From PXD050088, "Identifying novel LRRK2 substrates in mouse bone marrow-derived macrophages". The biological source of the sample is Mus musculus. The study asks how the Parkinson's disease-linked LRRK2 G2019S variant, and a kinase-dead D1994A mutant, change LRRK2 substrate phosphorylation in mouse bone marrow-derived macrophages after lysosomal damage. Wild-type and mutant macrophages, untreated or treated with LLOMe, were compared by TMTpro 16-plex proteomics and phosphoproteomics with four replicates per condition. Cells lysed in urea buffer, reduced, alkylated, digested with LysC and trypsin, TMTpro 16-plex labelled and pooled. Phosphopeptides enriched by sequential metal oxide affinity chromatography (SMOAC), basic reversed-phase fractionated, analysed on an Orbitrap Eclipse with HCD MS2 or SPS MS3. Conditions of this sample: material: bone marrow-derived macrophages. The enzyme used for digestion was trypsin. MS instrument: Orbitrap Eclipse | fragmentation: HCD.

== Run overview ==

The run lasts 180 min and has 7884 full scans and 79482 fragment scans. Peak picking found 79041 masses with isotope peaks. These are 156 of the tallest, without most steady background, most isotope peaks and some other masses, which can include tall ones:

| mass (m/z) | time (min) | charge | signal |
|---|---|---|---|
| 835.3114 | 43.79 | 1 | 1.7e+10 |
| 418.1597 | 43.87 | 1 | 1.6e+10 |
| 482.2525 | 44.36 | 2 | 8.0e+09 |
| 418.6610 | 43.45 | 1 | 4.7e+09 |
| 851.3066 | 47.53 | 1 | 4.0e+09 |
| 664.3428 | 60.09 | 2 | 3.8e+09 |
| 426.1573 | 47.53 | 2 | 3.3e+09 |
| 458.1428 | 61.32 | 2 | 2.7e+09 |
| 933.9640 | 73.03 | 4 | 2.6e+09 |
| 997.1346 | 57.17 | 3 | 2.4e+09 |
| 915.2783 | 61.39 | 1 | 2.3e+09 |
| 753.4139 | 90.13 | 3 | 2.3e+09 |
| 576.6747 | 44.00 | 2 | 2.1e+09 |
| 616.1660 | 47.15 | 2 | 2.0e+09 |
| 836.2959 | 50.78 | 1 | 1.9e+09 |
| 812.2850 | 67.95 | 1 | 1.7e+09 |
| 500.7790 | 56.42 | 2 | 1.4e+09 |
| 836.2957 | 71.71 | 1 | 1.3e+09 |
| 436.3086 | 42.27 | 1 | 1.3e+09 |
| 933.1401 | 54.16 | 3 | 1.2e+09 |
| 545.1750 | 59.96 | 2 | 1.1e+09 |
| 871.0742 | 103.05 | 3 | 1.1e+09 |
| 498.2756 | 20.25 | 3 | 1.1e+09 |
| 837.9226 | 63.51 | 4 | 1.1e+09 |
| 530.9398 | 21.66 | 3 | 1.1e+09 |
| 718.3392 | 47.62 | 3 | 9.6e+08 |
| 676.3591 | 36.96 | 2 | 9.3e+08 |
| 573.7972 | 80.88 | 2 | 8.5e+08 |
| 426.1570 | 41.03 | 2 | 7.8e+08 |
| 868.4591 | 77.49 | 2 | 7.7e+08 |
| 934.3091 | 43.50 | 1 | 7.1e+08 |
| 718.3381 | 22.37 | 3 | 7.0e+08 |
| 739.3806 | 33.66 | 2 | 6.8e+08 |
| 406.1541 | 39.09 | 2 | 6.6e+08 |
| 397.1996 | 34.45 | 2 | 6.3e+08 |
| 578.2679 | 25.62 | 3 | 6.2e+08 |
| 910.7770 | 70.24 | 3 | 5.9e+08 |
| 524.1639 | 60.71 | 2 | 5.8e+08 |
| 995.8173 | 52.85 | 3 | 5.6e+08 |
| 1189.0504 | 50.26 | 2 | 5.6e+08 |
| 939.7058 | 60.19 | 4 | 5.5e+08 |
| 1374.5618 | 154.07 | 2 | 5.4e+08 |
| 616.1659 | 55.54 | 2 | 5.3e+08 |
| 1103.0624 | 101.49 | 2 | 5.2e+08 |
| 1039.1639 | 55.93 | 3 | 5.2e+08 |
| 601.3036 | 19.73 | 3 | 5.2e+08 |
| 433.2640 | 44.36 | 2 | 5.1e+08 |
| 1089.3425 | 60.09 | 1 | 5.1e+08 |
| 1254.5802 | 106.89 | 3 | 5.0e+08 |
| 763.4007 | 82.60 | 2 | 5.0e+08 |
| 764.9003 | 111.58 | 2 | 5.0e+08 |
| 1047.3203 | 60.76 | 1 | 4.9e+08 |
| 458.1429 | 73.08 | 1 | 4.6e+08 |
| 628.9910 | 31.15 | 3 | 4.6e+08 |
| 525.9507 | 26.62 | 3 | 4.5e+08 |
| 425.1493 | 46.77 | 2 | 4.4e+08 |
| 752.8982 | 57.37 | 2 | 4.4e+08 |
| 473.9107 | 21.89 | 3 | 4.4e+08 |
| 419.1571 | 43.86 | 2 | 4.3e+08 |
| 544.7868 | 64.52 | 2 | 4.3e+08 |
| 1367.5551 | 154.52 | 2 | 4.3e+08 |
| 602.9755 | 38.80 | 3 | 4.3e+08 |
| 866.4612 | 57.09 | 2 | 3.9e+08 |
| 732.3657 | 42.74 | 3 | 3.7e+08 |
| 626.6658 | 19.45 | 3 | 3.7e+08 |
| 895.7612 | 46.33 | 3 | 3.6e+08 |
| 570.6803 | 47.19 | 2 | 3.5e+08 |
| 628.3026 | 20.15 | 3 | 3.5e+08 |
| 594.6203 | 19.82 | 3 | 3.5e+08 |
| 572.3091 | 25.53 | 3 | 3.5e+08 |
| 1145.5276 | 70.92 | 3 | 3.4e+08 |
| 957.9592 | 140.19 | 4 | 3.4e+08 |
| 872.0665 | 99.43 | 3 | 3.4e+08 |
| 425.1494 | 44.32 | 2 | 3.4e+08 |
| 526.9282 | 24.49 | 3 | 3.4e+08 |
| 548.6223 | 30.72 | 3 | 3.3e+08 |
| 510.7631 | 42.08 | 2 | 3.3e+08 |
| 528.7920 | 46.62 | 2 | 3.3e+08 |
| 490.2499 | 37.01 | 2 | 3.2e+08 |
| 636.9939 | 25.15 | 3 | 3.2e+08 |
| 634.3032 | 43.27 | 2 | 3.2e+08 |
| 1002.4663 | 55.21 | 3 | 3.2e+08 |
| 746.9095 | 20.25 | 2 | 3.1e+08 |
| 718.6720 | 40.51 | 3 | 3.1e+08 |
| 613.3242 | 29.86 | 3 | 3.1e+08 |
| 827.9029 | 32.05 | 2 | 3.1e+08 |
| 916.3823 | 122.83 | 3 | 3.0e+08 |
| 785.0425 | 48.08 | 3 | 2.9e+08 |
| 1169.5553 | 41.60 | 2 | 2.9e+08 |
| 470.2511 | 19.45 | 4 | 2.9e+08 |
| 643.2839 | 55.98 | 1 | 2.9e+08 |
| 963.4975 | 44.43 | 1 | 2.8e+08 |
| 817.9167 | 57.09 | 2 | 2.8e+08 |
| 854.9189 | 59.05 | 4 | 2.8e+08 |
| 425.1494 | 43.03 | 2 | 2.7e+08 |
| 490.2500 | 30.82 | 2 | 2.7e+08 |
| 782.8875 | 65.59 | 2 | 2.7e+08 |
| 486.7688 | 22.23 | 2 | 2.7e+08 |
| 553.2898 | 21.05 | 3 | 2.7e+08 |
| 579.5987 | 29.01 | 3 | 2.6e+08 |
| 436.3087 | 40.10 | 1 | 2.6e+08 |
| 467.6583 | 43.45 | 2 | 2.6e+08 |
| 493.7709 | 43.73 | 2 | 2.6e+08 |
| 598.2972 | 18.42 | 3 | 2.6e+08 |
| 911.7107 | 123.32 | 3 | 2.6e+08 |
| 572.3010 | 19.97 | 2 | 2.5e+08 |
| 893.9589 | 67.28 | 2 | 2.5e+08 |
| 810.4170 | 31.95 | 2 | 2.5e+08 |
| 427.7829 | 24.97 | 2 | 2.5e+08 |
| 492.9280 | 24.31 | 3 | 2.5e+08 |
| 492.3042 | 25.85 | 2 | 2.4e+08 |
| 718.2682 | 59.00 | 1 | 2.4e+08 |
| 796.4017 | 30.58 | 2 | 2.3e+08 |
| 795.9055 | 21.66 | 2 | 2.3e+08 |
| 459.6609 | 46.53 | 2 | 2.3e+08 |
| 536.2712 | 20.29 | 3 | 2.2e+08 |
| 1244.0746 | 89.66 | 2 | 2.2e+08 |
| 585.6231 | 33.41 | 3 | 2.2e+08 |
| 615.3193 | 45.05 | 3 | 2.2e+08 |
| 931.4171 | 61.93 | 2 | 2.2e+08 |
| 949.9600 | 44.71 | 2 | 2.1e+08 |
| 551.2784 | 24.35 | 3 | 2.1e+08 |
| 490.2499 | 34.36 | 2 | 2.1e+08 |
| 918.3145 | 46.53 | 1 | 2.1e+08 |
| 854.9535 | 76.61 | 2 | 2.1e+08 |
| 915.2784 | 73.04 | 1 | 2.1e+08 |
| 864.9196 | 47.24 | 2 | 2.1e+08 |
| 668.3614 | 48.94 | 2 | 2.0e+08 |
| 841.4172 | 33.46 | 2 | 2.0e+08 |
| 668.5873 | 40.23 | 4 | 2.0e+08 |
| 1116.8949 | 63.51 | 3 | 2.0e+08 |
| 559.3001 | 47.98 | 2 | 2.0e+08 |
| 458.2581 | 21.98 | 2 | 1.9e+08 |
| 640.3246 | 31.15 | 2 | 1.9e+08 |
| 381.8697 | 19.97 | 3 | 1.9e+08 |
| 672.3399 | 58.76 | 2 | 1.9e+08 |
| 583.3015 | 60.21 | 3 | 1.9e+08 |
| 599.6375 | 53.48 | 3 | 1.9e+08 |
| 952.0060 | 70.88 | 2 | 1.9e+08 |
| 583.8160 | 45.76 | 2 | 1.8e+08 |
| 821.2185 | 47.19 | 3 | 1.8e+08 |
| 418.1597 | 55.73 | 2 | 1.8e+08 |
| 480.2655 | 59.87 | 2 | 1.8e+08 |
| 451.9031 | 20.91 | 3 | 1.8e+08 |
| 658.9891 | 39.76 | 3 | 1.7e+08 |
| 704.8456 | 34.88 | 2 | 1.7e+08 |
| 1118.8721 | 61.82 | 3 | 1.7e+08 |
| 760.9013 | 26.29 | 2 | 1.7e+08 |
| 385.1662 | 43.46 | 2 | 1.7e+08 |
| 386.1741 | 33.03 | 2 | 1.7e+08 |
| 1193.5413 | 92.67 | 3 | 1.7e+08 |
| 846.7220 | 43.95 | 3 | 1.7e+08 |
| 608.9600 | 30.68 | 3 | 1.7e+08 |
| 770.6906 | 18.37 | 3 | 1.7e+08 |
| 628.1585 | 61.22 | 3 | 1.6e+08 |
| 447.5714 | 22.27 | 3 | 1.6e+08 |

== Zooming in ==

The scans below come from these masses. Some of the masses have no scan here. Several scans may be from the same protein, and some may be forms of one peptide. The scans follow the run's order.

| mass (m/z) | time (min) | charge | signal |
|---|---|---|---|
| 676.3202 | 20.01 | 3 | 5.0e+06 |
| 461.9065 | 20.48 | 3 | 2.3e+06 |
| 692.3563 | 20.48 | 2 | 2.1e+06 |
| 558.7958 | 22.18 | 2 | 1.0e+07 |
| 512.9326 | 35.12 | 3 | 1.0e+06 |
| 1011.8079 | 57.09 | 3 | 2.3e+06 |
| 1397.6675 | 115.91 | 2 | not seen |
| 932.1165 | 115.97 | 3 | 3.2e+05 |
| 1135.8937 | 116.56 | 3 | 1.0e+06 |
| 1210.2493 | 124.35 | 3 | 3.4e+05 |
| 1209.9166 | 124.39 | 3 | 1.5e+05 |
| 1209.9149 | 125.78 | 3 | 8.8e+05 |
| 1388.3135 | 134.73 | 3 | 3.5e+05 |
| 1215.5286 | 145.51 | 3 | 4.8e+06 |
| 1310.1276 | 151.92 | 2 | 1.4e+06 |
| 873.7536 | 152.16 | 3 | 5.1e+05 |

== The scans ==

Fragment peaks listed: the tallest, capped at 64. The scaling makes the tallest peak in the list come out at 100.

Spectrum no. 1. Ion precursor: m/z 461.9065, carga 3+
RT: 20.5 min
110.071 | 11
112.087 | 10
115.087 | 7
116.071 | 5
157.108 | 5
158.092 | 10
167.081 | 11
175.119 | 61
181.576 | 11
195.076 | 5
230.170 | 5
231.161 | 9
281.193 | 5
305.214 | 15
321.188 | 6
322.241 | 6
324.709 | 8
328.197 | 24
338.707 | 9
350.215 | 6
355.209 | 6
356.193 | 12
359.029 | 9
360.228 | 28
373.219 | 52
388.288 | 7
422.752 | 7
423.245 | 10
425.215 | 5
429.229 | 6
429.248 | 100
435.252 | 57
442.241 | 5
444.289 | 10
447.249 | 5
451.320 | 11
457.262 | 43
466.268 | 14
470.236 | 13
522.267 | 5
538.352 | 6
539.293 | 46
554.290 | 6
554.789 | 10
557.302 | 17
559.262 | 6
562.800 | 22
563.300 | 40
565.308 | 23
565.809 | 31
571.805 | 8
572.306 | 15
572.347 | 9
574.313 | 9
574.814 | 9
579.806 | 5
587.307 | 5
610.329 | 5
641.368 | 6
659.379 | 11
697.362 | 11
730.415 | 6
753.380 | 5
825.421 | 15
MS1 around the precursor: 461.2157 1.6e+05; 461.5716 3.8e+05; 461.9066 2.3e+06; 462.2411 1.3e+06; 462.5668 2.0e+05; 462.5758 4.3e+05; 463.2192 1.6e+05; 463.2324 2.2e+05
Possible sequences: {"[TMTpro]-RQSAPS[Phospho]PTR": 0.99}
Protein: CRK SH3-binding GNRP (Rapgef1, Q3UHC1)
Annotation:
110.071 | 11 "?"
112.087 | 10 "imm R-NH3"
115.087 | 7 "?"
116.071 | 5 "?"
157.108 | 5 "y1-H2O+"
158.092 | 10 "y1-NH3+"
167.081 | 11 "?"
175.119 | 61 "y1+"
181.576 | 11 "?"
195.076 | 5 "?"
230.170 | 5 "?"
231.161 | 9 "b1++"
281.193 | 5 "?"
305.214 | 15 "tag ion"
321.188 | 6 "?"
322.241 | 6 "?"
324.709 | 8 "?"
328.197 | 24 "?"
338.707 | 9 "b3++"
350.215 | 6 "?"
355.209 | 6 "y3-H2O+"
356.193 | 12 "y3-NH3+"
359.029 | 9 "?"
360.228 | 28 "?"
373.219 | 52 "y3+"
388.288 | 7 "?"
422.752 | 7 "b5++"
423.245 | 10 "?"
425.215 | 5 "?"
429.229 | 6 "?"
429.248 | 100 "p-H3PO4+++"
435.252 | 57 "?"
442.241 | 5 "y4-H3PO4+"
444.289 | 10 "?"
447.249 | 5 "?"
451.320 | 11 "?"
457.262 | 43 "b6-H3PO4++"
466.268 | 14 "?"
470.236 | 13 "?"
522.267 | 5 "?"
538.352 | 6 "?"
539.293 | 46 "y5-H3PO4+"
554.290 | 6 "?"
554.789 | 10 "?"
557.302 | 17 "?"
559.262 | 6 "?"
562.800 | 22 "?"
563.300 | 40 "?"
565.308 | 23 "?"
565.809 | 31 "?"
571.805 | 8 "?"
572.306 | 15 "?"
572.347 | 9 "b2-NH3+"
574.313 | 9 "?"
574.814 | 9 "?"
579.806 | 5 "?"
587.307 | 5 "?"
610.329 | 5 "y6-H3PO4+"
641.368 | 6 "?"
659.379 | 11 "b3-NH3+"
697.362 | 11 "y7-H3PO4+"
730.415 | 6 "b4-NH3+"
753.380 | 5 "?"
825.421 | 15 "y8-H3PO4+"

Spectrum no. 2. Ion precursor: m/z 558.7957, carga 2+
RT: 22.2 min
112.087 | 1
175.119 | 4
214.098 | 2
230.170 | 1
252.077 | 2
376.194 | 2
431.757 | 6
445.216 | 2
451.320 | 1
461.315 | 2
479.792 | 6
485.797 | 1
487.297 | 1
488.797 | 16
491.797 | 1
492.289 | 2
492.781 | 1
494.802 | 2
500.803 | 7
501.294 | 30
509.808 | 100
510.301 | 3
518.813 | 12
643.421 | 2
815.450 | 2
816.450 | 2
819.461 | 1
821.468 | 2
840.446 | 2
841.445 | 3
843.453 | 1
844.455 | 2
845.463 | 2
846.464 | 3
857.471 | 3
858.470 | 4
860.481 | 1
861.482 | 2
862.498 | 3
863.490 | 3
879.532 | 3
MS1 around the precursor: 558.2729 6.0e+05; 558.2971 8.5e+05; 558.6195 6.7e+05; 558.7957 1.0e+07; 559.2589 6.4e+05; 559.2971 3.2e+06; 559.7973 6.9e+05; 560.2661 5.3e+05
Possible sequences: {"[TMTpro]-RLS[Phospho]GGSR": 0.98}
Protein: CRK SH3-binding GNRP (Rapgef1, Q3UHC1)
Annotation:
112.087 | 1 "imm R-NH3"
175.119 | 4 "y1+"
214.098 | 2 "?"
230.170 | 1 "?"
252.077 | 2 "?"
376.194 | 2 "y4+"
431.757 | 6 "?"
445.216 | 2 "y5-H3PO4+"
451.320 | 1 "?"
461.315 | 2 "b1+"
479.792 | 6 "?"
485.797 | 1 "?"
487.297 | 1 "?"
488.797 | 16 "?"
491.797 | 1 "?"
492.289 | 2 "?"
492.781 | 1 "?"
494.802 | 2 "?"
500.803 | 7 "?"
501.294 | 30 "?"
509.808 | 100 "p-H3PO4++"
510.301 | 3 "?"
518.813 | 12 "?"
643.421 | 2 "b3-H3PO4+"
815.450 | 2 "?"
816.450 | 2 "?"
819.461 | 1 "?"
821.468 | 2 "?"
840.446 | 2 "?"
841.445 | 3 "?"
843.453 | 1 "?"
844.455 | 2 "?"
845.463 | 2 "?"
846.464 | 3 "?"
857.471 | 3 "?"
858.470 | 4 "?"
860.481 | 1 "?"
861.482 | 2 "?"
862.498 | 3 "?"
863.490 | 3 "?"
879.532 | 3 "?"

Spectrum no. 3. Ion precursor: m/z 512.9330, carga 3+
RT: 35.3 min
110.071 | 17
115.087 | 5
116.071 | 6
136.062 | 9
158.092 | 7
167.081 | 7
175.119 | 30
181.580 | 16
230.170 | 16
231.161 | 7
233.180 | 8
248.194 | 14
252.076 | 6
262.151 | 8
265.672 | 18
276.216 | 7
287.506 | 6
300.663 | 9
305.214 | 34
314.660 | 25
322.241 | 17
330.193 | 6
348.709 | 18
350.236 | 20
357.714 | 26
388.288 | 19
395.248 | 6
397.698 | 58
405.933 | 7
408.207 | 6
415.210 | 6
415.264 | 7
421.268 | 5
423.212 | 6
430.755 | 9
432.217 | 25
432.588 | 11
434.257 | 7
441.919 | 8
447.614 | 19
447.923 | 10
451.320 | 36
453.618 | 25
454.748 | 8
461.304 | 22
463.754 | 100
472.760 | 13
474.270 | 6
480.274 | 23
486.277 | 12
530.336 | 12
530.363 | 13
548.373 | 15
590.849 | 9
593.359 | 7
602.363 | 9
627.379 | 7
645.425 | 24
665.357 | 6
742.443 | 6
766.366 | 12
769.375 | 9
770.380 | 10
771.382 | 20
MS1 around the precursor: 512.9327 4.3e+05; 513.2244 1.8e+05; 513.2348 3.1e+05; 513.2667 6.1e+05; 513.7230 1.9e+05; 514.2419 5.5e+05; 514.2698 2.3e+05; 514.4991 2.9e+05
Possible sequences: {"[TMTpro]-RS[Phospho]PS[Phospho]PPK[TMTpro]": 0.99}
Protein: Laidx (Gm61593, A0A6B9UF22)
Annotation:
110.071 | 17 "?"
115.087 | 5 "?"
116.071 | 6 "?"
136.062 | 9 "?"
158.092 | 7 "?"
167.081 | 7 "?"
175.119 | 30 "?"
181.580 | 16 "?"
230.170 | 16 "?"
231.161 | 7 "b1++"
233.180 | 8 "?"
248.194 | 14 "?"
252.076 | 6 "?"
262.151 | 8 "?"
265.672 | 18 "b2-H3PO4++"
276.216 | 7 "?"
287.506 | 6 "?"
300.663 | 9 "?"
305.214 | 34 "tag ion"
314.660 | 25 "b2++"
322.241 | 17 "?"
330.193 | 6 "?"
348.709 | 18 "?"
350.236 | 20 "?"
357.714 | 26 "?"
388.288 | 19 "?"
395.248 | 6 "?"
397.698 | 58 "b4-H3PO4++"
405.933 | 7 "?"
408.207 | 6 "?"
415.210 | 6 "?"
415.264 | 7 "?"
421.268 | 5 "?"
423.212 | 6 "?"
430.755 | 9 "?"
432.217 | 25 "?"
432.588 | 11 "?"
434.257 | 7 "?"
441.919 | 8 "?"
447.614 | 19 "?"
447.923 | 10 "?"
451.320 | 36 "y1+"
453.618 | 25 "?"
454.748 | 8 "?"
461.304 | 22 "?"
463.754 | 100 "?"
472.760 | 13 "?"
474.270 | 6 "?"
480.274 | 23 "p-H3PO4+++"
486.277 | 12 "?"
530.336 | 12 "b2-H3PO4+"
530.363 | 13 "y2-H2O+"
548.373 | 15 "y2+"
590.849 | 9 "?"
593.359 | 7 "?"
602.363 | 9 "?"
627.379 | 7 "?"
645.425 | 24 "y3+"
665.357 | 6 "?"
742.443 | 6 "?"
766.366 | 12 "?"
769.375 | 9 "?"
770.380 | 10 "?"
771.382 | 20 "?"

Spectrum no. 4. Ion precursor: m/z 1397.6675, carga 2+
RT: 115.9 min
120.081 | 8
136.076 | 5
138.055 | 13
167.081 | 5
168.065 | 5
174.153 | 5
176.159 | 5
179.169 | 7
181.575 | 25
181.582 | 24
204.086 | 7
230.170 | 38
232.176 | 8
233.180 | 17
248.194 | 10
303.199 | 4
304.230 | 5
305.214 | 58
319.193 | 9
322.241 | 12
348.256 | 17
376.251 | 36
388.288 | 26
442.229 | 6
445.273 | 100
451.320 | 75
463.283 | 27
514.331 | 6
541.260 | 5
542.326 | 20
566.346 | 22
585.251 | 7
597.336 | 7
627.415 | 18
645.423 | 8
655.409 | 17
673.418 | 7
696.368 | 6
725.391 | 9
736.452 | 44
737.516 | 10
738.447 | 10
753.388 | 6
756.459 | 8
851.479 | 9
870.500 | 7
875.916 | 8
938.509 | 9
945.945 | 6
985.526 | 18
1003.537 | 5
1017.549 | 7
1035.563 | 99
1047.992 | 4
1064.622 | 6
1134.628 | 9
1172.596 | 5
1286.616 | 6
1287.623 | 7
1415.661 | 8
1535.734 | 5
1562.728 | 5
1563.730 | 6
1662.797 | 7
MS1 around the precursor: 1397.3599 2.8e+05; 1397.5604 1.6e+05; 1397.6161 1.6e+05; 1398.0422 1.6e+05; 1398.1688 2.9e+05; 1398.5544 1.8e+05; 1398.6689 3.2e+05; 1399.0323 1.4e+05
Possible sequences: {"[TMTpro]-AS[Phospho]PITNDGEDEFVPSDGLDK[TMTpro]": 0.95}
Protein: DNA topoisomerase 2-beta (Top2b, Q64511)
Annotation:
120.081 | 8 "imm F"
136.076 | 5 "?"
138.055 | 13 "?"
167.081 | 5 "?"
168.065 | 5 "?"
174.153 | 5 "?"
176.159 | 5 "?"
179.169 | 7 "?"
181.575 | 25 "?"
181.582 | 24 "?"
204.086 | 7 "?"
230.170 | 38 "?"
232.176 | 8 "?"
233.180 | 17 "?"
248.194 | 10 "?"
303.199 | 4 "?"
304.230 | 5 "?"
305.214 | 58 "tag ion"
319.193 | 9 "?"
322.241 | 12 "?"
348.256 | 17 "a1+"
376.251 | 36 "b1+"
388.288 | 26 "?"
442.229 | 6 "?"
445.273 | 100 "b2-H3PO4+"
451.320 | 75 "y1+"
463.283 | 27 "?"
514.331 | 6 "?"
541.260 | 5 "internal-PITND"
542.326 | 20 "b3-H3PO4+"
566.346 | 22 "y2+"
585.251 | 7 "internal-PSDGLD"
597.336 | 7 "?"
627.415 | 18 "?"
645.423 | 8 "?"
655.409 | 17 "b4-H3PO4+"
673.418 | 7 "?"
696.368 | 6 "?"
725.391 | 9 "a4+"
736.452 | 44 "y4+"
737.516 | 10 "?"
738.447 | 10 "?"
753.388 | 6 "b4+"
756.459 | 8 "b5-H3PO4+"
851.479 | 9 "y5+"
870.500 | 7 "b6-H3PO4+"
875.916 | 8 "?"
938.509 | 9 "y6+"
945.945 | 6 "?"
985.526 | 18 "b7-H3PO4+"
1003.537 | 5 "?"
1017.549 | 7 "y7-H2O+"
1035.563 | 99 "y7+"
1047.992 | 4 "?"
1064.622 | 6 "?"
1134.628 | 9 "y8+"
1172.596 | 5 "?"
1286.616 | 6 "b10-H3PO4+"
1287.623 | 7 "b10-H3PO4+ isotope"
1415.661 | 8 "b11-H3PO4+"
1535.734 | 5 "?"
1562.728 | 5 "b12-H3PO4+"
1563.730 | 6 "b12-H3PO4+ isotope"
1662.797 | 7 "?"

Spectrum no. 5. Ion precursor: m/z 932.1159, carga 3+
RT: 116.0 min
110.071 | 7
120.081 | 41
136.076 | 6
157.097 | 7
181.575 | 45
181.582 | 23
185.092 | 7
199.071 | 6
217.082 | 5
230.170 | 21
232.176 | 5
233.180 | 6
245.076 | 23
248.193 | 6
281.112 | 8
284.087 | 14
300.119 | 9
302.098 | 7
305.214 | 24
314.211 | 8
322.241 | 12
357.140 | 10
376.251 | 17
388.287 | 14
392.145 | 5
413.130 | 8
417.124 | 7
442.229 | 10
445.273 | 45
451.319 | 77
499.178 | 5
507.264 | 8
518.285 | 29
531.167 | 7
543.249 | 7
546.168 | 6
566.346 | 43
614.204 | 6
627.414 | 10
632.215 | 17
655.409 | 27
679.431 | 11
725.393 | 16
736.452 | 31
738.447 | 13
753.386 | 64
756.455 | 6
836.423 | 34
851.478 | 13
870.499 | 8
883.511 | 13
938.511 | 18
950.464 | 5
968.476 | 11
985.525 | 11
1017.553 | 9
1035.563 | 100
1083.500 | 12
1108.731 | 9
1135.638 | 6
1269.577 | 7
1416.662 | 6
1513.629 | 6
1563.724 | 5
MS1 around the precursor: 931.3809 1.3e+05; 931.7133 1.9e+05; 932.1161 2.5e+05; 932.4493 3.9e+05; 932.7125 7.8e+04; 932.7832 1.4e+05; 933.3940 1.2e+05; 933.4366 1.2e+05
The same neutral mass as scan 4, at another charge and at about the same time. Recurring here: scan 4's b1+, b4+, y1+, y2+, y4+, y5+, y6+ and y7+.
Possible sequences: {"[TMTpro]-AS[Phospho]PITNDGEDEFVPSDGLDK[TMTpro]": 0.99}
Protein: DNA topoisomerase 2-beta (Top2b, Q64511)
Annotation:
110.071 | 7 "?"
120.081 | 41 "imm F"
136.076 | 6 "?"
157.097 | 7 "internal-PS-CO"
181.575 | 45 "?"
181.582 | 23 "?"
185.092 | 7 "internal-PS"
199.071 | 6 "?"
217.082 | 5 "internal-ED-CO"
230.170 | 21 "?"
232.176 | 5 "?"
233.180 | 6 "?"
245.076 | 23 "internal-ED"
248.193 | 6 "?"
281.112 | 8 "?"
284.087 | 14 "internal-DGE-H2O"
300.119 | 9 "internal-PSD"
302.098 | 7 "internal-DGE"
305.214 | 24 "tag ion"
314.211 | 8 "?"
322.241 | 12 "?"
357.140 | 10 "internal-PSDG"
376.251 | 17 "b1+"
388.287 | 14 "?"
392.145 | 5 "internal-DEF"
413.130 | 8 "?"
417.124 | 7 "internal-DGED"
442.229 | 10 "?"
445.273 | 45 "b2-H3PO4+"
451.319 | 77 "y1+"
499.178 | 5 "?"
507.264 | 8 "?"
518.285 | 29 "y7++"
531.167 | 7 "?"
543.249 | 7 "b2+"
546.168 | 6 "?"
566.346 | 43 "y2+"
614.204 | 6 "?"
627.414 | 10 "?"
632.215 | 17 "?"
655.409 | 27 "b4-H3PO4+"
679.431 | 11 "y3+"
725.393 | 16 "a4+"
736.452 | 31 "y4+"
738.447 | 13 "?"
753.386 | 64 "b4+"
756.455 | 6 "b5-H3PO4+"
836.423 | 34 "b5-H2O+"
851.478 | 13 "y5+"
870.499 | 8 "b6-H3PO4+"
883.511 | 13 "?"
938.511 | 18 "y6+"
950.464 | 5 "b6-H2O+"
968.476 | 11 "b6+"
985.525 | 11 "b7-H3PO4+"
1017.553 | 9 "y7-H2O+"
1035.563 | 100 "y7+"
1083.500 | 12 "b7+"
1108.731 | 9 "?"
1135.638 | 6 "?"
1269.577 | 7 "b9+"
1416.662 | 6 "?"
1513.629 | 6 "b11+"
1563.724 | 5 "?"

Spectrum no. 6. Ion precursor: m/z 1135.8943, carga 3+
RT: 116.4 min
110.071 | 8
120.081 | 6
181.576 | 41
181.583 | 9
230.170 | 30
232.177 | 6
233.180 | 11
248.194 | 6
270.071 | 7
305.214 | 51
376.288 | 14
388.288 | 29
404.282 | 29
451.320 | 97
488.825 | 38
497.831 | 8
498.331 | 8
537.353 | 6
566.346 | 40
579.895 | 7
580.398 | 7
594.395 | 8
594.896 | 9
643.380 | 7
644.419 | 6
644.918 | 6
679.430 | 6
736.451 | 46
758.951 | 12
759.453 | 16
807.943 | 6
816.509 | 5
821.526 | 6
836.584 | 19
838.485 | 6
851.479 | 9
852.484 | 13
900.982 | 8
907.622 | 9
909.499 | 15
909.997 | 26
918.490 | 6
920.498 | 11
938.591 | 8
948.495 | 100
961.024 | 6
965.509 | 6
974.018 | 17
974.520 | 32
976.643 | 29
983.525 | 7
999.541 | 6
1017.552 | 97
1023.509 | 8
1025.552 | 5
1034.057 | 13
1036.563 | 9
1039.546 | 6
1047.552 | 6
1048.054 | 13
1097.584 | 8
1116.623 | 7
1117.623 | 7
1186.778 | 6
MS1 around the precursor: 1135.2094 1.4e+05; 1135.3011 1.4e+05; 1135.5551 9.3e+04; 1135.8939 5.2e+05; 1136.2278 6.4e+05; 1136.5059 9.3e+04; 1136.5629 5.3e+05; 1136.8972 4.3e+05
Against scan 5, this peptide measures about 611.34 Da heavier. The peaks in common include scan 5's y1+, y2+, y3+, y4+ and y5+.
Possible sequences: {"[TMTpro]-VK[TMTpro]AS[Phospho]PITNDGEDEFVPS[Phospho]DGLDK[TMTpro]": 0.99}
Protein: DNA topoisomerase 2-beta (Top2b, Q64511)
Annotation:
110.071 | 8 "?"
120.081 | 6 "imm F"
181.576 | 41 "?"
181.583 | 9 "?"
230.170 | 30 "?"
232.177 | 6 "?"
233.180 | 11 "?"
248.194 | 6 "?"
270.071 | 7 "?"
305.214 | 51 "tag ion"
376.288 | 14 "a1+"
388.288 | 29 "?"
404.282 | 29 "b1+"
451.320 | 97 "y1+"
488.825 | 38 "b4-H3PO4++"
497.831 | 8 "?"
498.331 | 8 "?"
537.353 | 6 "b5-H3PO4++"
566.346 | 40 "y2+"
579.895 | 7 "?"
580.398 | 7 "?"
594.395 | 8 "?"
594.896 | 9 "?"
643.380 | 7 "?"
644.419 | 6 "b7-H3PO4++"
644.918 | 6 "b7-H3PO4++ isotope"
679.430 | 6 "y3+"
736.451 | 46 "y4+"
758.951 | 12 "b9-H3PO4++"
759.453 | 16 "b9-H3PO4++ isotope"
807.943 | 6 "b9++"
816.509 | 5 "?"
821.526 | 6 "?"
836.584 | 19 "b2+"
838.485 | 6 "?"
851.479 | 9 "y5+"
852.484 | 13 "?"
900.982 | 8 "?"
907.622 | 9 "b3+"
909.499 | 15 "b12-H3PO4++"
909.997 | 26 "b12-H3PO4++ isotope"
918.490 | 6 "?"
920.498 | 11 "y6-H3PO4+"
938.591 | 8 "?"
948.495 | 100 "?"
961.024 | 6 "?"
965.509 | 6 "?"
974.018 | 17 "b13-H3PO4++"
974.520 | 32 "b13-H3PO4++ isotope"
976.643 | 29 "b4-H3PO4+"
983.525 | 7 "?"
999.541 | 6 "?"
1017.552 | 97 "y7-H3PO4+"
1023.509 | 8 "?"
1025.552 | 5 "?"
1034.057 | 13 "?"
1036.563 | 9 "?"
1039.546 | 6 "?"
1047.552 | 6 "b14-H3PO4++"
1048.054 | 13 "b14-H3PO4++ isotope"
1097.584 | 8 "?"
1116.623 | 7 "y8-H3PO4+"
1117.623 | 7 "y8-H3PO4+ isotope"
1186.778 | 6 "b6-H3PO4+"

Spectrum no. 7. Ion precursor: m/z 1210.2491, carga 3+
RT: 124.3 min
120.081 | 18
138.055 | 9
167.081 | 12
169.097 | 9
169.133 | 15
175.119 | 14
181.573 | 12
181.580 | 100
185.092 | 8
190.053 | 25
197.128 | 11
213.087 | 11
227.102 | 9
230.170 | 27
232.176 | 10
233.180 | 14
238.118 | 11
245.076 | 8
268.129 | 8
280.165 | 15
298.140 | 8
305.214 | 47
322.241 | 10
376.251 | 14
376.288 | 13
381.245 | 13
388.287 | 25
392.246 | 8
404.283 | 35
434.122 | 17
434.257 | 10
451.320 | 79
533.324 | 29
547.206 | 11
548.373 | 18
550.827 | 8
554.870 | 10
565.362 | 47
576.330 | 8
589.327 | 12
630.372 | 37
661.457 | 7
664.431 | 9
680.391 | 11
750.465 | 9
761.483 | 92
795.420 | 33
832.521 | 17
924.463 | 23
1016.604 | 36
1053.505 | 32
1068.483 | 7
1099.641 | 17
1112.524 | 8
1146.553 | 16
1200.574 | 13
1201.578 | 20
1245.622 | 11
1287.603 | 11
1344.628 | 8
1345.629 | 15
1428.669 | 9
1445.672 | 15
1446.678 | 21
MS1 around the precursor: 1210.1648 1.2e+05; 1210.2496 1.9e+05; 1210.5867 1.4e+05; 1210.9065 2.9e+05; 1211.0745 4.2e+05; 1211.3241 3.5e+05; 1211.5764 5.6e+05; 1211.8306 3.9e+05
Possible sequences: {"[TMTpro]-VEFDEEFSGTPAEGTGEETLT[Phospho]PSAPVNK[TMTpro] selected as M+2": 0.95}
Protein: DNA topoisomerase 2-beta (Top2b, Q64511)
Annotation:
120.081 | 18 "imm F"
138.055 | 9 "?"
167.081 | 12 "internal-PS-H2O"
169.097 | 9 "internal-PA"
169.133 | 15 "internal-PV-CO"
175.119 | 14 "?"
181.573 | 12 "?"
181.580 | 100 "?"
185.092 | 8 "internal-PS"
190.053 | 25 "?"
197.128 | 11 "internal-PV"
213.087 | 11 "?"
227.102 | 9 "?"
230.170 | 27 "?"
232.176 | 10 "?"
233.180 | 14 "?"
238.118 | 11 "?"
245.076 | 8 "internal-DE"
268.129 | 8 "?"
280.165 | 15 "?"
298.140 | 8 "internal-PAE"
305.214 | 47 "tag ion"
322.241 | 10 "?"
376.251 | 14 "?"
376.288 | 13 "a1+"
381.245 | 13 "y4++"
388.287 | 25 "?"
392.246 | 8 "?"
404.283 | 35 "b1+"
434.122 | 17 "?"
434.257 | 10 "?"
451.320 | 79 "y1+"
533.324 | 29 "b2+"
547.206 | 11 "?"
548.373 | 18 "?"
550.827 | 8 "?"
554.870 | 10 "?"
565.362 | 47 "y2+"
576.330 | 8 "?"
589.327 | 12 "?"
630.372 | 37 "?"
661.457 | 7 "?"
664.431 | 9 "y3+"
680.391 | 11 "b3+"
750.465 | 9 "?"
761.483 | 92 "y4+"
795.420 | 33 "b4+"
832.521 | 17 "y5+"
924.463 | 23 "b5+"
1016.604 | 36 "y7+"
1053.505 | 32 "b6+"
1068.483 | 7 "?"
1099.641 | 17 "y8-H3PO4+"
1112.524 | 8 "?"
1146.553 | 16 "?"
1200.574 | 13 "b7+"
1201.578 | 20 "b7+ isotope"
1245.622 | 11 "?"
1287.603 | 11 "b8+"
1344.628 | 8 "b9+"
1345.629 | 15 "b9+ isotope"
1428.669 | 9 "?"
1445.672 | 15 "b10+"
1446.678 | 21 "b10+ isotope"

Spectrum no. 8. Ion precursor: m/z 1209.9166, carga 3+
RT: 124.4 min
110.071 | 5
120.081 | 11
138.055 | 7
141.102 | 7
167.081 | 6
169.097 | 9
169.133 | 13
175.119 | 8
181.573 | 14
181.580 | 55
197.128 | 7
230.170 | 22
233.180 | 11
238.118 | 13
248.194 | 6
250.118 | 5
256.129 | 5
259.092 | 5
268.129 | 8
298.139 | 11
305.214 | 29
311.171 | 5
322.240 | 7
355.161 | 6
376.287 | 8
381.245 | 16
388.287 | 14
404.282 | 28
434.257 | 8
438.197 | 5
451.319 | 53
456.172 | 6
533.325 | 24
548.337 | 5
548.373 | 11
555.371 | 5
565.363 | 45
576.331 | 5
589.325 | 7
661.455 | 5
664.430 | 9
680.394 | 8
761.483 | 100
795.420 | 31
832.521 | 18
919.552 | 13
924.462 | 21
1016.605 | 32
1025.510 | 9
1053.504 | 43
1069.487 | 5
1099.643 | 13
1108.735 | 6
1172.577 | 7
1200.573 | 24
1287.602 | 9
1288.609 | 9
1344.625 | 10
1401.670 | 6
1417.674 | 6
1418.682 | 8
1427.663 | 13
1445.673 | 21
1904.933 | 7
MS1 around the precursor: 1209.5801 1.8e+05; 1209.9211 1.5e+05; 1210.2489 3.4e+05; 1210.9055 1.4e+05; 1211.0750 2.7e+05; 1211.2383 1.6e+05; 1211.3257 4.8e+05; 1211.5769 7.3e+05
Possible sequences: {"[TMTpro]-VEFDEEFSGTPAEGTGEETLT[Phospho]PSAPVNK[TMTpro] selected as M+1": 0.95}
Protein: DNA topoisomerase 2-beta (Top2b, Q64511)
Annotation:
110.071 | 5 "?"
120.081 | 11 "imm F"
138.055 | 7 "?"
141.102 | 7 "internal-PA-CO"
167.081 | 6 "?"
169.097 | 9 "internal-PA"
169.133 | 13 "internal-PV-CO"
175.119 | 8 "?"
181.573 | 14 "?"
181.580 | 55 "?"
197.128 | 7 "internal-PV"
230.170 | 22 "?"
233.180 | 11 "?"
238.118 | 13 "internal-GTP-H2O"
248.194 | 6 "?"
250.118 | 5 "?"
256.129 | 5 "internal-GTP"
259.092 | 5 "internal-EE"
268.129 | 8 "?"
298.139 | 11 "internal-PAE"
305.214 | 29 "tag ion"
311.171 | 5 "internal-PVN"
322.240 | 7 "?"
355.161 | 6 "internal-PAEG"
376.287 | 8 "a1+"
381.245 | 16 "y4++"
388.287 | 14 "?"
404.282 | 28 "b1+"
434.257 | 8 "?"
438.197 | 5 "?"
451.319 | 53 "y1+"
456.172 | 6 "?"
533.325 | 24 "b2+"
548.337 | 5 "y2-NH3+"
548.373 | 11 "?"
555.371 | 5 "?"
565.363 | 45 "y2+"
576.331 | 5 "?"
589.325 | 7 "?"
661.455 | 5 "?"
664.430 | 9 "y3+"
680.394 | 8 "b3+"
761.483 | 100 "y4+"
795.420 | 31 "b4+"
832.521 | 18 "y5+"
919.552 | 13 "y6+"
924.462 | 21 "b5+"
1016.605 | 32 "y7+"
1025.510 | 9 "a6+"
1053.504 | 43 "b6+"
1069.487 | 5 "?"
1099.643 | 13 "y8-H3PO4+"
1108.735 | 6 "?"
1172.577 | 7 "a7+"
1200.573 | 24 "b7+"
1287.602 | 9 "b8+"
1288.609 | 9 "b8+ isotope"
1344.625 | 10 "b9+"
1401.670 | 6 "?"
1417.674 | 6 "a10+"
1418.682 | 8 "a10+ isotope"
1427.663 | 13 "b10-H2O+"
1445.673 | 21 "b10+"
1904.933 | 7 "?"

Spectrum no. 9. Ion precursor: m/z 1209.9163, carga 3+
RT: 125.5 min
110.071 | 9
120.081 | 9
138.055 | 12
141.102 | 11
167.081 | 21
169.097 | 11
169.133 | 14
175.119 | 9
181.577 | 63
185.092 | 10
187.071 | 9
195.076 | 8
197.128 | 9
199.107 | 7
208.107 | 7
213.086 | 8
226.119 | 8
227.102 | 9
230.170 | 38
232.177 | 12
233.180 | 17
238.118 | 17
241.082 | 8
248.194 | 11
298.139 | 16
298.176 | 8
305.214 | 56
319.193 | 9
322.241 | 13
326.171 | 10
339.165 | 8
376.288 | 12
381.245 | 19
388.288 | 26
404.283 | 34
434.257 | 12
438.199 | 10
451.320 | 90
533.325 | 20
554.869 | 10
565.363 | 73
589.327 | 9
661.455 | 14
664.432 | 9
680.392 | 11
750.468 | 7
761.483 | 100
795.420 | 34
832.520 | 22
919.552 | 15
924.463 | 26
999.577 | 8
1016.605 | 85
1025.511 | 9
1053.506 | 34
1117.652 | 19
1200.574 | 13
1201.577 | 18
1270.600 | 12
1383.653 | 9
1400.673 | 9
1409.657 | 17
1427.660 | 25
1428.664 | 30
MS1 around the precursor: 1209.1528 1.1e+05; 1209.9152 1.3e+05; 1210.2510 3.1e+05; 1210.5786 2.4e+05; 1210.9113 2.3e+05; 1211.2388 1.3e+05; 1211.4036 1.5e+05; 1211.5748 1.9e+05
Possible sequences: {"[TMTpro]-VEFDEEFSGT[Phospho]PAEGTGEETLTPSAPVNK[TMTpro] selected as M+1": 0.65, "[TMTpro]-VEFDEEFS[Phospho]GTPAEGTGEETLTPSAPVNK[TMTpro] selected as M+1": 0.20, "[TMTpro]-VEFDEEFSGTPAEGTGEET[Phospho]LTPSAPVNK[TMTpro] selected as M+1": 0.05, "[TMTpro]-VEFDEEFSGTPAEGT[Phospho]GEETLTPSAPVNK[TMTpro] selected as M+1": 0.05}
The doubt is over which residue is modified.
Protein: DNA topoisomerase 2-beta (Top2b, Q64511)
Annotation for the first candidate:
110.071 | 9 "?"
120.081 | 9 "imm F"
138.055 | 12 "?"
141.102 | 11 "internal-PA-CO"
167.081 | 21 "internal-PS-H2O"
169.097 | 11 "internal-PA"
169.133 | 14 "internal-PV-CO"
175.119 | 9 "?"
181.577 | 63 "?"
185.092 | 10 "internal-PS"
187.071 | 9 "internal-EG"
195.076 | 8 "?"
197.128 | 9 "internal-PV"
199.107 | 7 "internal-TP"
208.107 | 7 "?"
213.086 | 8 "?"
226.119 | 8 "?"
227.102 | 9 "?"
230.170 | 38 "?"
232.177 | 12 "?"
233.180 | 17 "?"
238.118 | 17 "?"
241.082 | 8 "?"
248.194 | 11 "?"
298.139 | 16 "internal-PAE"
298.176 | 8 "?"
305.214 | 56 "tag ion"
319.193 | 9 "?"
322.241 | 13 "?"
326.171 | 10 "?"
339.165 | 8 "?"
376.288 | 12 "a1+"
381.245 | 19 "y4++"
388.288 | 26 "?"
404.283 | 34 "b1+"
434.257 | 12 "?"
438.199 | 10 "?"
451.320 | 90 "y1+"
533.325 | 20 "b2+"
554.869 | 10 "?"
565.363 | 73 "y2+"
589.327 | 9 "?"
661.455 | 14 "?"
664.432 | 9 "y3+"
680.392 | 11 "b3+"
750.468 | 7 "?"
761.483 | 100 "y4+"
795.420 | 34 "b4+"
832.520 | 22 "y5+"
919.552 | 15 "y6+"
924.463 | 26 "b5+"
999.577 | 8 "y7-NH3+"
1016.605 | 85 "y7+"
1025.511 | 9 "a6+"
1053.506 | 34 "b6+"
1117.652 | 19 "y8+"
1200.574 | 13 "b7+"
1201.577 | 18 "b7+ isotope"
1270.600 | 12 "?"
1383.653 | 9 "?"
1400.673 | 9 "?"
1409.657 | 17 "?"
1427.660 | 25 "b10-H3PO4+"
1428.664 | 30 "b10-H3PO4+ isotope"

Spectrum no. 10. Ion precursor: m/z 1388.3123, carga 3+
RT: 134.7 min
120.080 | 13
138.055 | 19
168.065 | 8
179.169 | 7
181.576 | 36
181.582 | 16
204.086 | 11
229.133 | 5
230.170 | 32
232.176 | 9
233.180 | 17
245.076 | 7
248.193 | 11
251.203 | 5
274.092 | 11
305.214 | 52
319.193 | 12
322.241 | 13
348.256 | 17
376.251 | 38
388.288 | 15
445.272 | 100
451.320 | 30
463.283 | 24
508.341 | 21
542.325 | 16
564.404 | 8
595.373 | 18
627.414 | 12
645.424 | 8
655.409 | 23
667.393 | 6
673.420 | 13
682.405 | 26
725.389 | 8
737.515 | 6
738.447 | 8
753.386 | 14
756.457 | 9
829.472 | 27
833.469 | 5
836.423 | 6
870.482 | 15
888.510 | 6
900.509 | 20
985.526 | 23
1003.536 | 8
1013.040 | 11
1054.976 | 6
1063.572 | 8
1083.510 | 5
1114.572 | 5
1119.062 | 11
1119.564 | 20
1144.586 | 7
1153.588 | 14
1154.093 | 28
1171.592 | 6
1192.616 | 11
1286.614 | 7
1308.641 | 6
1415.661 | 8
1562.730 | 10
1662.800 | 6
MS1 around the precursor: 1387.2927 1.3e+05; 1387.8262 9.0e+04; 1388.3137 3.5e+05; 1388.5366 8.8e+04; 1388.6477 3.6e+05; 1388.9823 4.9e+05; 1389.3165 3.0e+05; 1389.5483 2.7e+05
Against scan 5, the neutral mass is about 1368.59 Da heavier. Recurring here: scan 5's b1+, b4+, b7+ and y1+.
Possible sequences: {"[TMTpro]-AS[Phospho]PITNDGEDEFVPS[Phospho]DGLDK[TMTpro]DEYAFSSGK[TMTpro]": 0.98}
Protein: DNA topoisomerase 2-beta (Top2b, Q64511)
Annotation:
120.080 | 13 "imm F"
138.055 | 19 "?"
168.065 | 8 "?"
179.169 | 7 "?"
181.576 | 36 "?"
181.582 | 16 "?"
204.086 | 11 "?"
229.133 | 5 "?"
230.170 | 32 "?"
232.176 | 9 "?"
233.180 | 17 "?"
245.076 | 7 "internal-ED"
248.193 | 11 "?"
251.203 | 5 "?"
274.092 | 11 "?"
305.214 | 52 "tag ion"
319.193 | 12 "?"
322.241 | 13 "?"
348.256 | 17 "a1+"
376.251 | 38 "b1+"
388.288 | 15 "?"
445.272 | 100 "b2-H3PO4+"
451.320 | 30 "y1+"
463.283 | 24 "?"
508.341 | 21 "y2+"
542.325 | 16 "b3-H3PO4+"
564.404 | 8 "?"
595.373 | 18 "y3+"
627.414 | 12 "?"
645.424 | 8 "?"
655.409 | 23 "b4-H3PO4+"
667.393 | 6 "?"
673.420 | 13 "?"
682.405 | 26 "y4+"
725.389 | 8 "a4+"
737.515 | 6 "?"
738.447 | 8 "?"
753.386 | 14 "b4+"
756.457 | 9 "b5-H3PO4+"
829.472 | 27 "y5+"
833.469 | 5 "?"
836.423 | 6 "b5-H2O+"
870.482 | 15 "y10++"
888.510 | 6 "?"
900.509 | 20 "y6+"
985.526 | 23 "b7-H3PO4+"
1003.536 | 8 "?"
1013.040 | 11 "y13++"
1054.976 | 6 "?"
1063.572 | 8 "y7+"
1083.510 | 5 "b7+"
1114.572 | 5 "?"
1119.062 | 11 "?"
1119.564 | 20 "?"
1144.586 | 7 "?"
1153.588 | 14 "y16-H3PO4++"
1154.093 | 28 "y16-H3PO4++ isotope"
1171.592 | 6 "b9-H3PO4+"
1192.616 | 11 "y8+"
1286.614 | 7 "b10-H3PO4+"
1308.641 | 6 "?"
1415.661 | 8 "b11-H3PO4+"
1562.730 | 10 "b12-H3PO4+"
1662.800 | 6 "?"

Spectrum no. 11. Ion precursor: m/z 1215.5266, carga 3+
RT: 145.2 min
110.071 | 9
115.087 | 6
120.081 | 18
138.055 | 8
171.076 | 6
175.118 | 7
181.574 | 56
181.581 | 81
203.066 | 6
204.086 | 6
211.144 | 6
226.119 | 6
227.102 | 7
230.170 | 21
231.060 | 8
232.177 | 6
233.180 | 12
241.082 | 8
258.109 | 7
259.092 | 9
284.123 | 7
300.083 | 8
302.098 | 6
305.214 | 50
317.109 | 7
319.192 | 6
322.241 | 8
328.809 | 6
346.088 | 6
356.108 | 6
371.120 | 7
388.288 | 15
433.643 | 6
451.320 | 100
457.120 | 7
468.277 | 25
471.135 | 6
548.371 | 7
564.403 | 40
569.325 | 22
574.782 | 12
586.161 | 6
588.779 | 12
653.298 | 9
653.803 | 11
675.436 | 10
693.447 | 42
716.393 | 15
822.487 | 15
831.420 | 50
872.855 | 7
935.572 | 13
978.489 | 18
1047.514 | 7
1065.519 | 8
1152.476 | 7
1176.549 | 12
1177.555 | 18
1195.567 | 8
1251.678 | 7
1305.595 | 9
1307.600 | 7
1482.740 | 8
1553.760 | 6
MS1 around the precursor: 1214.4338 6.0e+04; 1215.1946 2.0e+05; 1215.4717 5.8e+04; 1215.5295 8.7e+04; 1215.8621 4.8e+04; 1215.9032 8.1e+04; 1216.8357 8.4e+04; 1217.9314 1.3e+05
Possible sequences: {"[TMTpro]-YTFDFS[Phospho]EEEDDDAAAADDSNDLEELK[TMTpro] selected as M+2": 0.99}
Protein: DNA topoisomerase 2-beta (Top2b, Q64511)
Annotation:
110.071 | 9 "?"
115.087 | 6 "?"
120.081 | 18 "imm F"
138.055 | 8 "?"
171.076 | 6 "?"
175.118 | 7 "?"
181.574 | 56 "?"
181.581 | 81 "?"
203.066 | 6 "internal-DS"
204.086 | 6 "?"
211.144 | 6 "?"
226.119 | 6 "?"
227.102 | 7 "?"
230.170 | 21 "?"
231.060 | 8 "internal-DD"
232.177 | 6 "?"
233.180 | 12 "?"
241.082 | 8 "internal-EE-H2O"
258.109 | 7 "internal-DAA"
259.092 | 9 "internal-EE"
284.123 | 7 "?"
300.083 | 8 "?"
302.098 | 6 "internal-DDA"
305.214 | 50 "tag ion"
317.109 | 7 "internal-DSN"
319.192 | 6 "?"
322.241 | 8 "?"
328.809 | 6 "?"
346.088 | 6 "internal-DDD"
356.108 | 6 "?"
371.120 | 7 "?"
388.288 | 15 "?"
433.643 | 6 "?"
451.320 | 100 "y1+"
457.120 | 7 "?"
468.277 | 25 "b1+"
471.135 | 6 "?"
548.371 | 7 "?"
564.403 | 40 "y2+"
569.325 | 22 "b2+"
574.782 | 12 "?"
586.161 | 6 "?"
588.779 | 12 "?"
653.298 | 9 "?"
653.803 | 11 "?"
675.436 | 10 "y3-H2O+"
693.447 | 42 "y3+"
716.393 | 15 "b3+"
822.487 | 15 "y4+"
831.420 | 50 "b4+"
872.855 | 7 "?"
935.572 | 13 "y5+"
978.489 | 18 "b5+"
1047.514 | 7 "b6-H3PO4+"
1065.519 | 8 "?"
1152.476 | 7 "?"
1176.549 | 12 "b7-H3PO4+"
1177.555 | 18 "b7-H3PO4+ isotope"
1195.567 | 8 "?"
1251.678 | 7 "y8+"
1305.595 | 9 "b8-H3PO4+"
1307.600 | 7 "?"
1482.740 | 8 "?"
1553.760 | 6 "?"

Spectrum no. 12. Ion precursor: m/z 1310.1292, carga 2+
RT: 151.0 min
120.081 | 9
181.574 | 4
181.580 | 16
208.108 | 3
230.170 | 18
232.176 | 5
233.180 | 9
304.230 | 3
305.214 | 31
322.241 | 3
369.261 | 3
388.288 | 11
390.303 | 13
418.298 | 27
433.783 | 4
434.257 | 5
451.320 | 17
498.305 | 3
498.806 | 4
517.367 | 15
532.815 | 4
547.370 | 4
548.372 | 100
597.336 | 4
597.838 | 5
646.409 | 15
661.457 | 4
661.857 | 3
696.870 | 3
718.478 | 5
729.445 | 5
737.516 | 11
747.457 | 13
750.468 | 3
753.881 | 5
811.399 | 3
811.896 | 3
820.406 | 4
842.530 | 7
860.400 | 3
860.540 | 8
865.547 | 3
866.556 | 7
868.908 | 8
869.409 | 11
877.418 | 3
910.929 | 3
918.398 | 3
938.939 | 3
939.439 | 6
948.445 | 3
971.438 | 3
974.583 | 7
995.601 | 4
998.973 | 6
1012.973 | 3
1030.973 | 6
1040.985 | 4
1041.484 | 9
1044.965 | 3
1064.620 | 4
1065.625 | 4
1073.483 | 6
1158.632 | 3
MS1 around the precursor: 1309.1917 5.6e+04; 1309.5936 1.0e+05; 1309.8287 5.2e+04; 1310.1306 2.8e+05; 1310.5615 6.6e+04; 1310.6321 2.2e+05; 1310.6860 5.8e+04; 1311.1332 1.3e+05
Possible sequences: {"[TMTpro]-IVETINS[Phospho]DS[Phospho]DSEFGIPK[TMTpro]": 0.45, "[TMTpro]-IVETINS[Phospho]DSDS[Phospho]EFGIPK[TMTpro]": 0.35, "[TMTpro]-IVETINSDS[Phospho]DS[Phospho]EFGIPK[TMTpro]": 0.20}
The doubt is over which residue is modified.
Protein: DNA topoisomerase 2-beta (Top2b, Q64511)
Annotation for the first candidate:
120.081 | 9 "imm F"
181.574 | 4 "?"
181.580 | 16 "?"
208.108 | 3 "?"
230.170 | 18 "?"
232.176 | 5 "?"
233.180 | 9 "?"
304.230 | 3 "?"
305.214 | 31 "tag ion"
322.241 | 3 "?"
369.261 | 3 "?"
388.288 | 11 "?"
390.303 | 13 "a1+"
418.298 | 27 "b1+"
433.783 | 4 "?"
434.257 | 5 "?"
451.320 | 17 "y1+"
498.305 | 3 "?"
498.806 | 4 "?"
517.367 | 15 "b2+"
532.815 | 4 "?"
547.370 | 4 "?"
548.372 | 100 "y2+"
597.336 | 4 "?"
597.838 | 5 "?"
646.409 | 15 "b3+"
661.457 | 4 "y3+"
661.857 | 3 "?"
696.870 | 3 "?"
718.478 | 5 "y4+"
729.445 | 5 "b4-H2O+"
737.516 | 11 "?"
747.457 | 13 "b4+"
750.468 | 3 "?"
753.881 | 5 "?"
811.399 | 3 "?"
811.896 | 3 "?"
820.406 | 4 "?"
842.530 | 7 "b5-H2O+"
860.400 | 3 "?"
860.540 | 8 "b5+"
865.547 | 3 "y5+"
866.556 | 7 "?"
868.908 | 8 "?"
869.409 | 11 "?"
877.418 | 3 "?"
910.929 | 3 "?"
918.398 | 3 "?"
938.939 | 3 "?"
939.439 | 6 "?"
948.445 | 3 "?"
971.438 | 3 "?"
974.583 | 7 "b6+"
995.601 | 4 "?"
998.973 | 6 "?"
1012.973 | 3 "?"
1030.973 | 6 "?"
1040.985 | 4 "?"
1041.484 | 9 "?"
1044.965 | 3 "?"
1064.620 | 4 "?"
1065.625 | 4 "?"
1073.483 | 6 "?"
1158.632 | 3 "b8-H3PO4+"

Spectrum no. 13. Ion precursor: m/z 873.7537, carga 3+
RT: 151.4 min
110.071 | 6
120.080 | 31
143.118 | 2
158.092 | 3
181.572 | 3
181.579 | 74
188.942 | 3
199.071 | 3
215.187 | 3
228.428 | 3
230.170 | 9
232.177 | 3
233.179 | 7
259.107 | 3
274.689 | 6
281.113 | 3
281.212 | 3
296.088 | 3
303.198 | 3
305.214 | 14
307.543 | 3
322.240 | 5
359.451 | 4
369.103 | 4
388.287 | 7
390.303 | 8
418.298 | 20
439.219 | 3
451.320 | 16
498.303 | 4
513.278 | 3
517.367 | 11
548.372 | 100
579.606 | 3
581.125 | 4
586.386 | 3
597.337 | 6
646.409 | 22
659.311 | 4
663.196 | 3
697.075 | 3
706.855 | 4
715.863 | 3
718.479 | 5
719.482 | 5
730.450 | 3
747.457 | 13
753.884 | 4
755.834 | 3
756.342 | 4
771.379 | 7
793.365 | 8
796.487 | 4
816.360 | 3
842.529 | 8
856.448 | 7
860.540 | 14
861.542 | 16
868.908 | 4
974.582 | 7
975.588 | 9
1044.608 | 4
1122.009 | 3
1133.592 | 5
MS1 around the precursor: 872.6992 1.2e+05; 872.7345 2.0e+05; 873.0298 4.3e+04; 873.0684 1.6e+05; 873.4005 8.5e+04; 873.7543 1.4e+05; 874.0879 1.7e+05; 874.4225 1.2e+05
Possible sequences: {"[TMTpro]-IVETINS[Phospho]DSDS[Phospho]EFGIPK[TMTpro]": 0.35, "[TMTpro]-IVETINSDS[Phospho]DS[Phospho]EFGIPK[TMTpro]": 0.30, "[TMTpro]-IVETINS[Phospho]DS[Phospho]DSEFGIPK[TMTpro]": 0.30}
The doubt is over which residue is modified.
Protein: DNA topoisomerase 2-beta (Top2b, Q64511)
Annotation for the first candidate:
110.071 | 6 "?"
120.080 | 31 "imm F"
143.118 | 2 "?"
158.092 | 3 "?"
181.572 | 3 "?"
181.579 | 74 "?"
188.942 | 3 "?"
199.071 | 3 "?"
215.187 | 3 "?"
228.428 | 3 "?"
230.170 | 9 "?"
232.177 | 3 "?"
233.179 | 7 "?"
259.107 | 3 "?"
274.689 | 6 "y2++"
281.113 | 3 "?"
281.212 | 3 "?"
296.088 | 3 "?"
303.198 | 3 "?"
305.214 | 14 "tag ion"
307.543 | 3 "?"
322.240 | 5 "?"
359.451 | 4 "?"
369.103 | 4 "?"
388.287 | 7 "?"
390.303 | 8 "a1+"
418.298 | 20 "b1+"
439.219 | 3 "?"
451.320 | 16 "y1+"
498.303 | 4 "?"
513.278 | 3 "?"
517.367 | 11 "b2+"
548.372 | 100 "y2+"
579.606 | 3 "?"
581.125 | 4 "?"
586.386 | 3 "?"
597.337 | 6 "?"
646.409 | 22 "b3+"
659.311 | 4 "?"
663.196 | 3 "?"
697.075 | 3 "?"
706.855 | 4 "?"
715.863 | 3 "?"
718.479 | 5 "y4+"
719.482 | 5 "?"
730.450 | 3 "?"
747.457 | 13 "b4+"
753.884 | 4 "?"
755.834 | 3 "?"
756.342 | 4 "?"
771.379 | 7 "?"
793.365 | 8 "?"
796.487 | 4 "?"
816.360 | 3 "?"
842.529 | 8 "b5-H2O+"
856.448 | 7 "?"
860.540 | 14 "b5+"
861.542 | 16 "?"
868.908 | 4 "?"
974.582 | 7 "b6+"
975.588 | 9 "?"
1044.608 | 4 "?"
1122.009 | 3 "?"
1133.592 | 5 "?"

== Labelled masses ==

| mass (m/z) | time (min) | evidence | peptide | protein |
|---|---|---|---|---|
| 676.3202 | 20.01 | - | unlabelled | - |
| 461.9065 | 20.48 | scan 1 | [TMTpro]-RQSAPS[Phospho]PTR | Rapgef1 |
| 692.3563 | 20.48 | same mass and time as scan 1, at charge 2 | [TMTpro]-RQSAPS[Phospho]PTR | Rapgef1 |
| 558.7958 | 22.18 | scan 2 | [TMTpro]-RLS[Phospho]GGSR | Rapgef1 |
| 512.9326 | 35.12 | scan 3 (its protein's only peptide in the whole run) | [TMTpro]-RS[Phospho]PS[Phospho]PPK[TMTpro] | Laidx (A0A6B9UF22) (rests on one peptide) |
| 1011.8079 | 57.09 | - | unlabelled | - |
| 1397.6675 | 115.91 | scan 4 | [TMTpro]-AS[Phospho]PITNDGEDEFVPSDGLDK[TMTpro] | Top2b |
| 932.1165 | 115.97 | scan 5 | [TMTpro]-AS[Phospho]PITNDGEDEFVPSDGLDK[TMTpro] | Top2b |
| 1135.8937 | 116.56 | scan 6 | [TMTpro]-VK[TMTpro]AS[Phospho]PITNDGEDEFVPS[Phospho]DGLDK[TMTpro] | Top2b |
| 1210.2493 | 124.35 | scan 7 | [TMTpro]-VEFDEEFSGTPAEGTGEETLT[Phospho]PSAPVNK[TMTpro] selected as M+2 | Top2b |
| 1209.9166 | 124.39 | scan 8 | [TMTpro]-VEFDEEFSGTPAEGTGEETLT[Phospho]PSAPVNK[TMTpro] selected as M+1 | Top2b |
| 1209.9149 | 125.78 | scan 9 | [TMTpro]-VEFDEEFSGT[Phospho]PAEGTGEETLTPSAPVNK[TMTpro] selected as M+1 (site uncertain) | Top2b |
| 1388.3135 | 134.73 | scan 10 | [TMTpro]-AS[Phospho]PITNDGEDEFVPS[Phospho]DGLDK[TMTpro]DEYAFSSGK[TMTpro] | Top2b |
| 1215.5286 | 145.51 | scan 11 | [TMTpro]-YTFDFS[Phospho]EEEDDDAAAADDSNDLEELK[TMTpro] selected as M+2 | Top2b |
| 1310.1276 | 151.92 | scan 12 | [TMTpro]-IVETINS[Phospho]DS[Phospho]DSEFGIPK[TMTpro] (site uncertain) | Top2b |
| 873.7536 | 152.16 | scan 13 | [TMTpro]-IVETINS[Phospho]DSDS[Phospho]EFGIPK[TMTpro] (site uncertain) | Top2b |

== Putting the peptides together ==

- Scans 1 and 2: 2 peptides of CRK SH3-binding GNRP (Rapgef1, Q3UHC1). These scans cover residues 306-314 and 348-354 of its 1224 residues.
- Scans 4, 5, 6, 7, 8, 9, 10, 11, 12 and 13: 6 peptides of DNA topoisomerase 2-beta (Top2b, Q64511). These scans cover residues 1260-1287, 1358-1414 and 1503-1519 of its 1612 residues.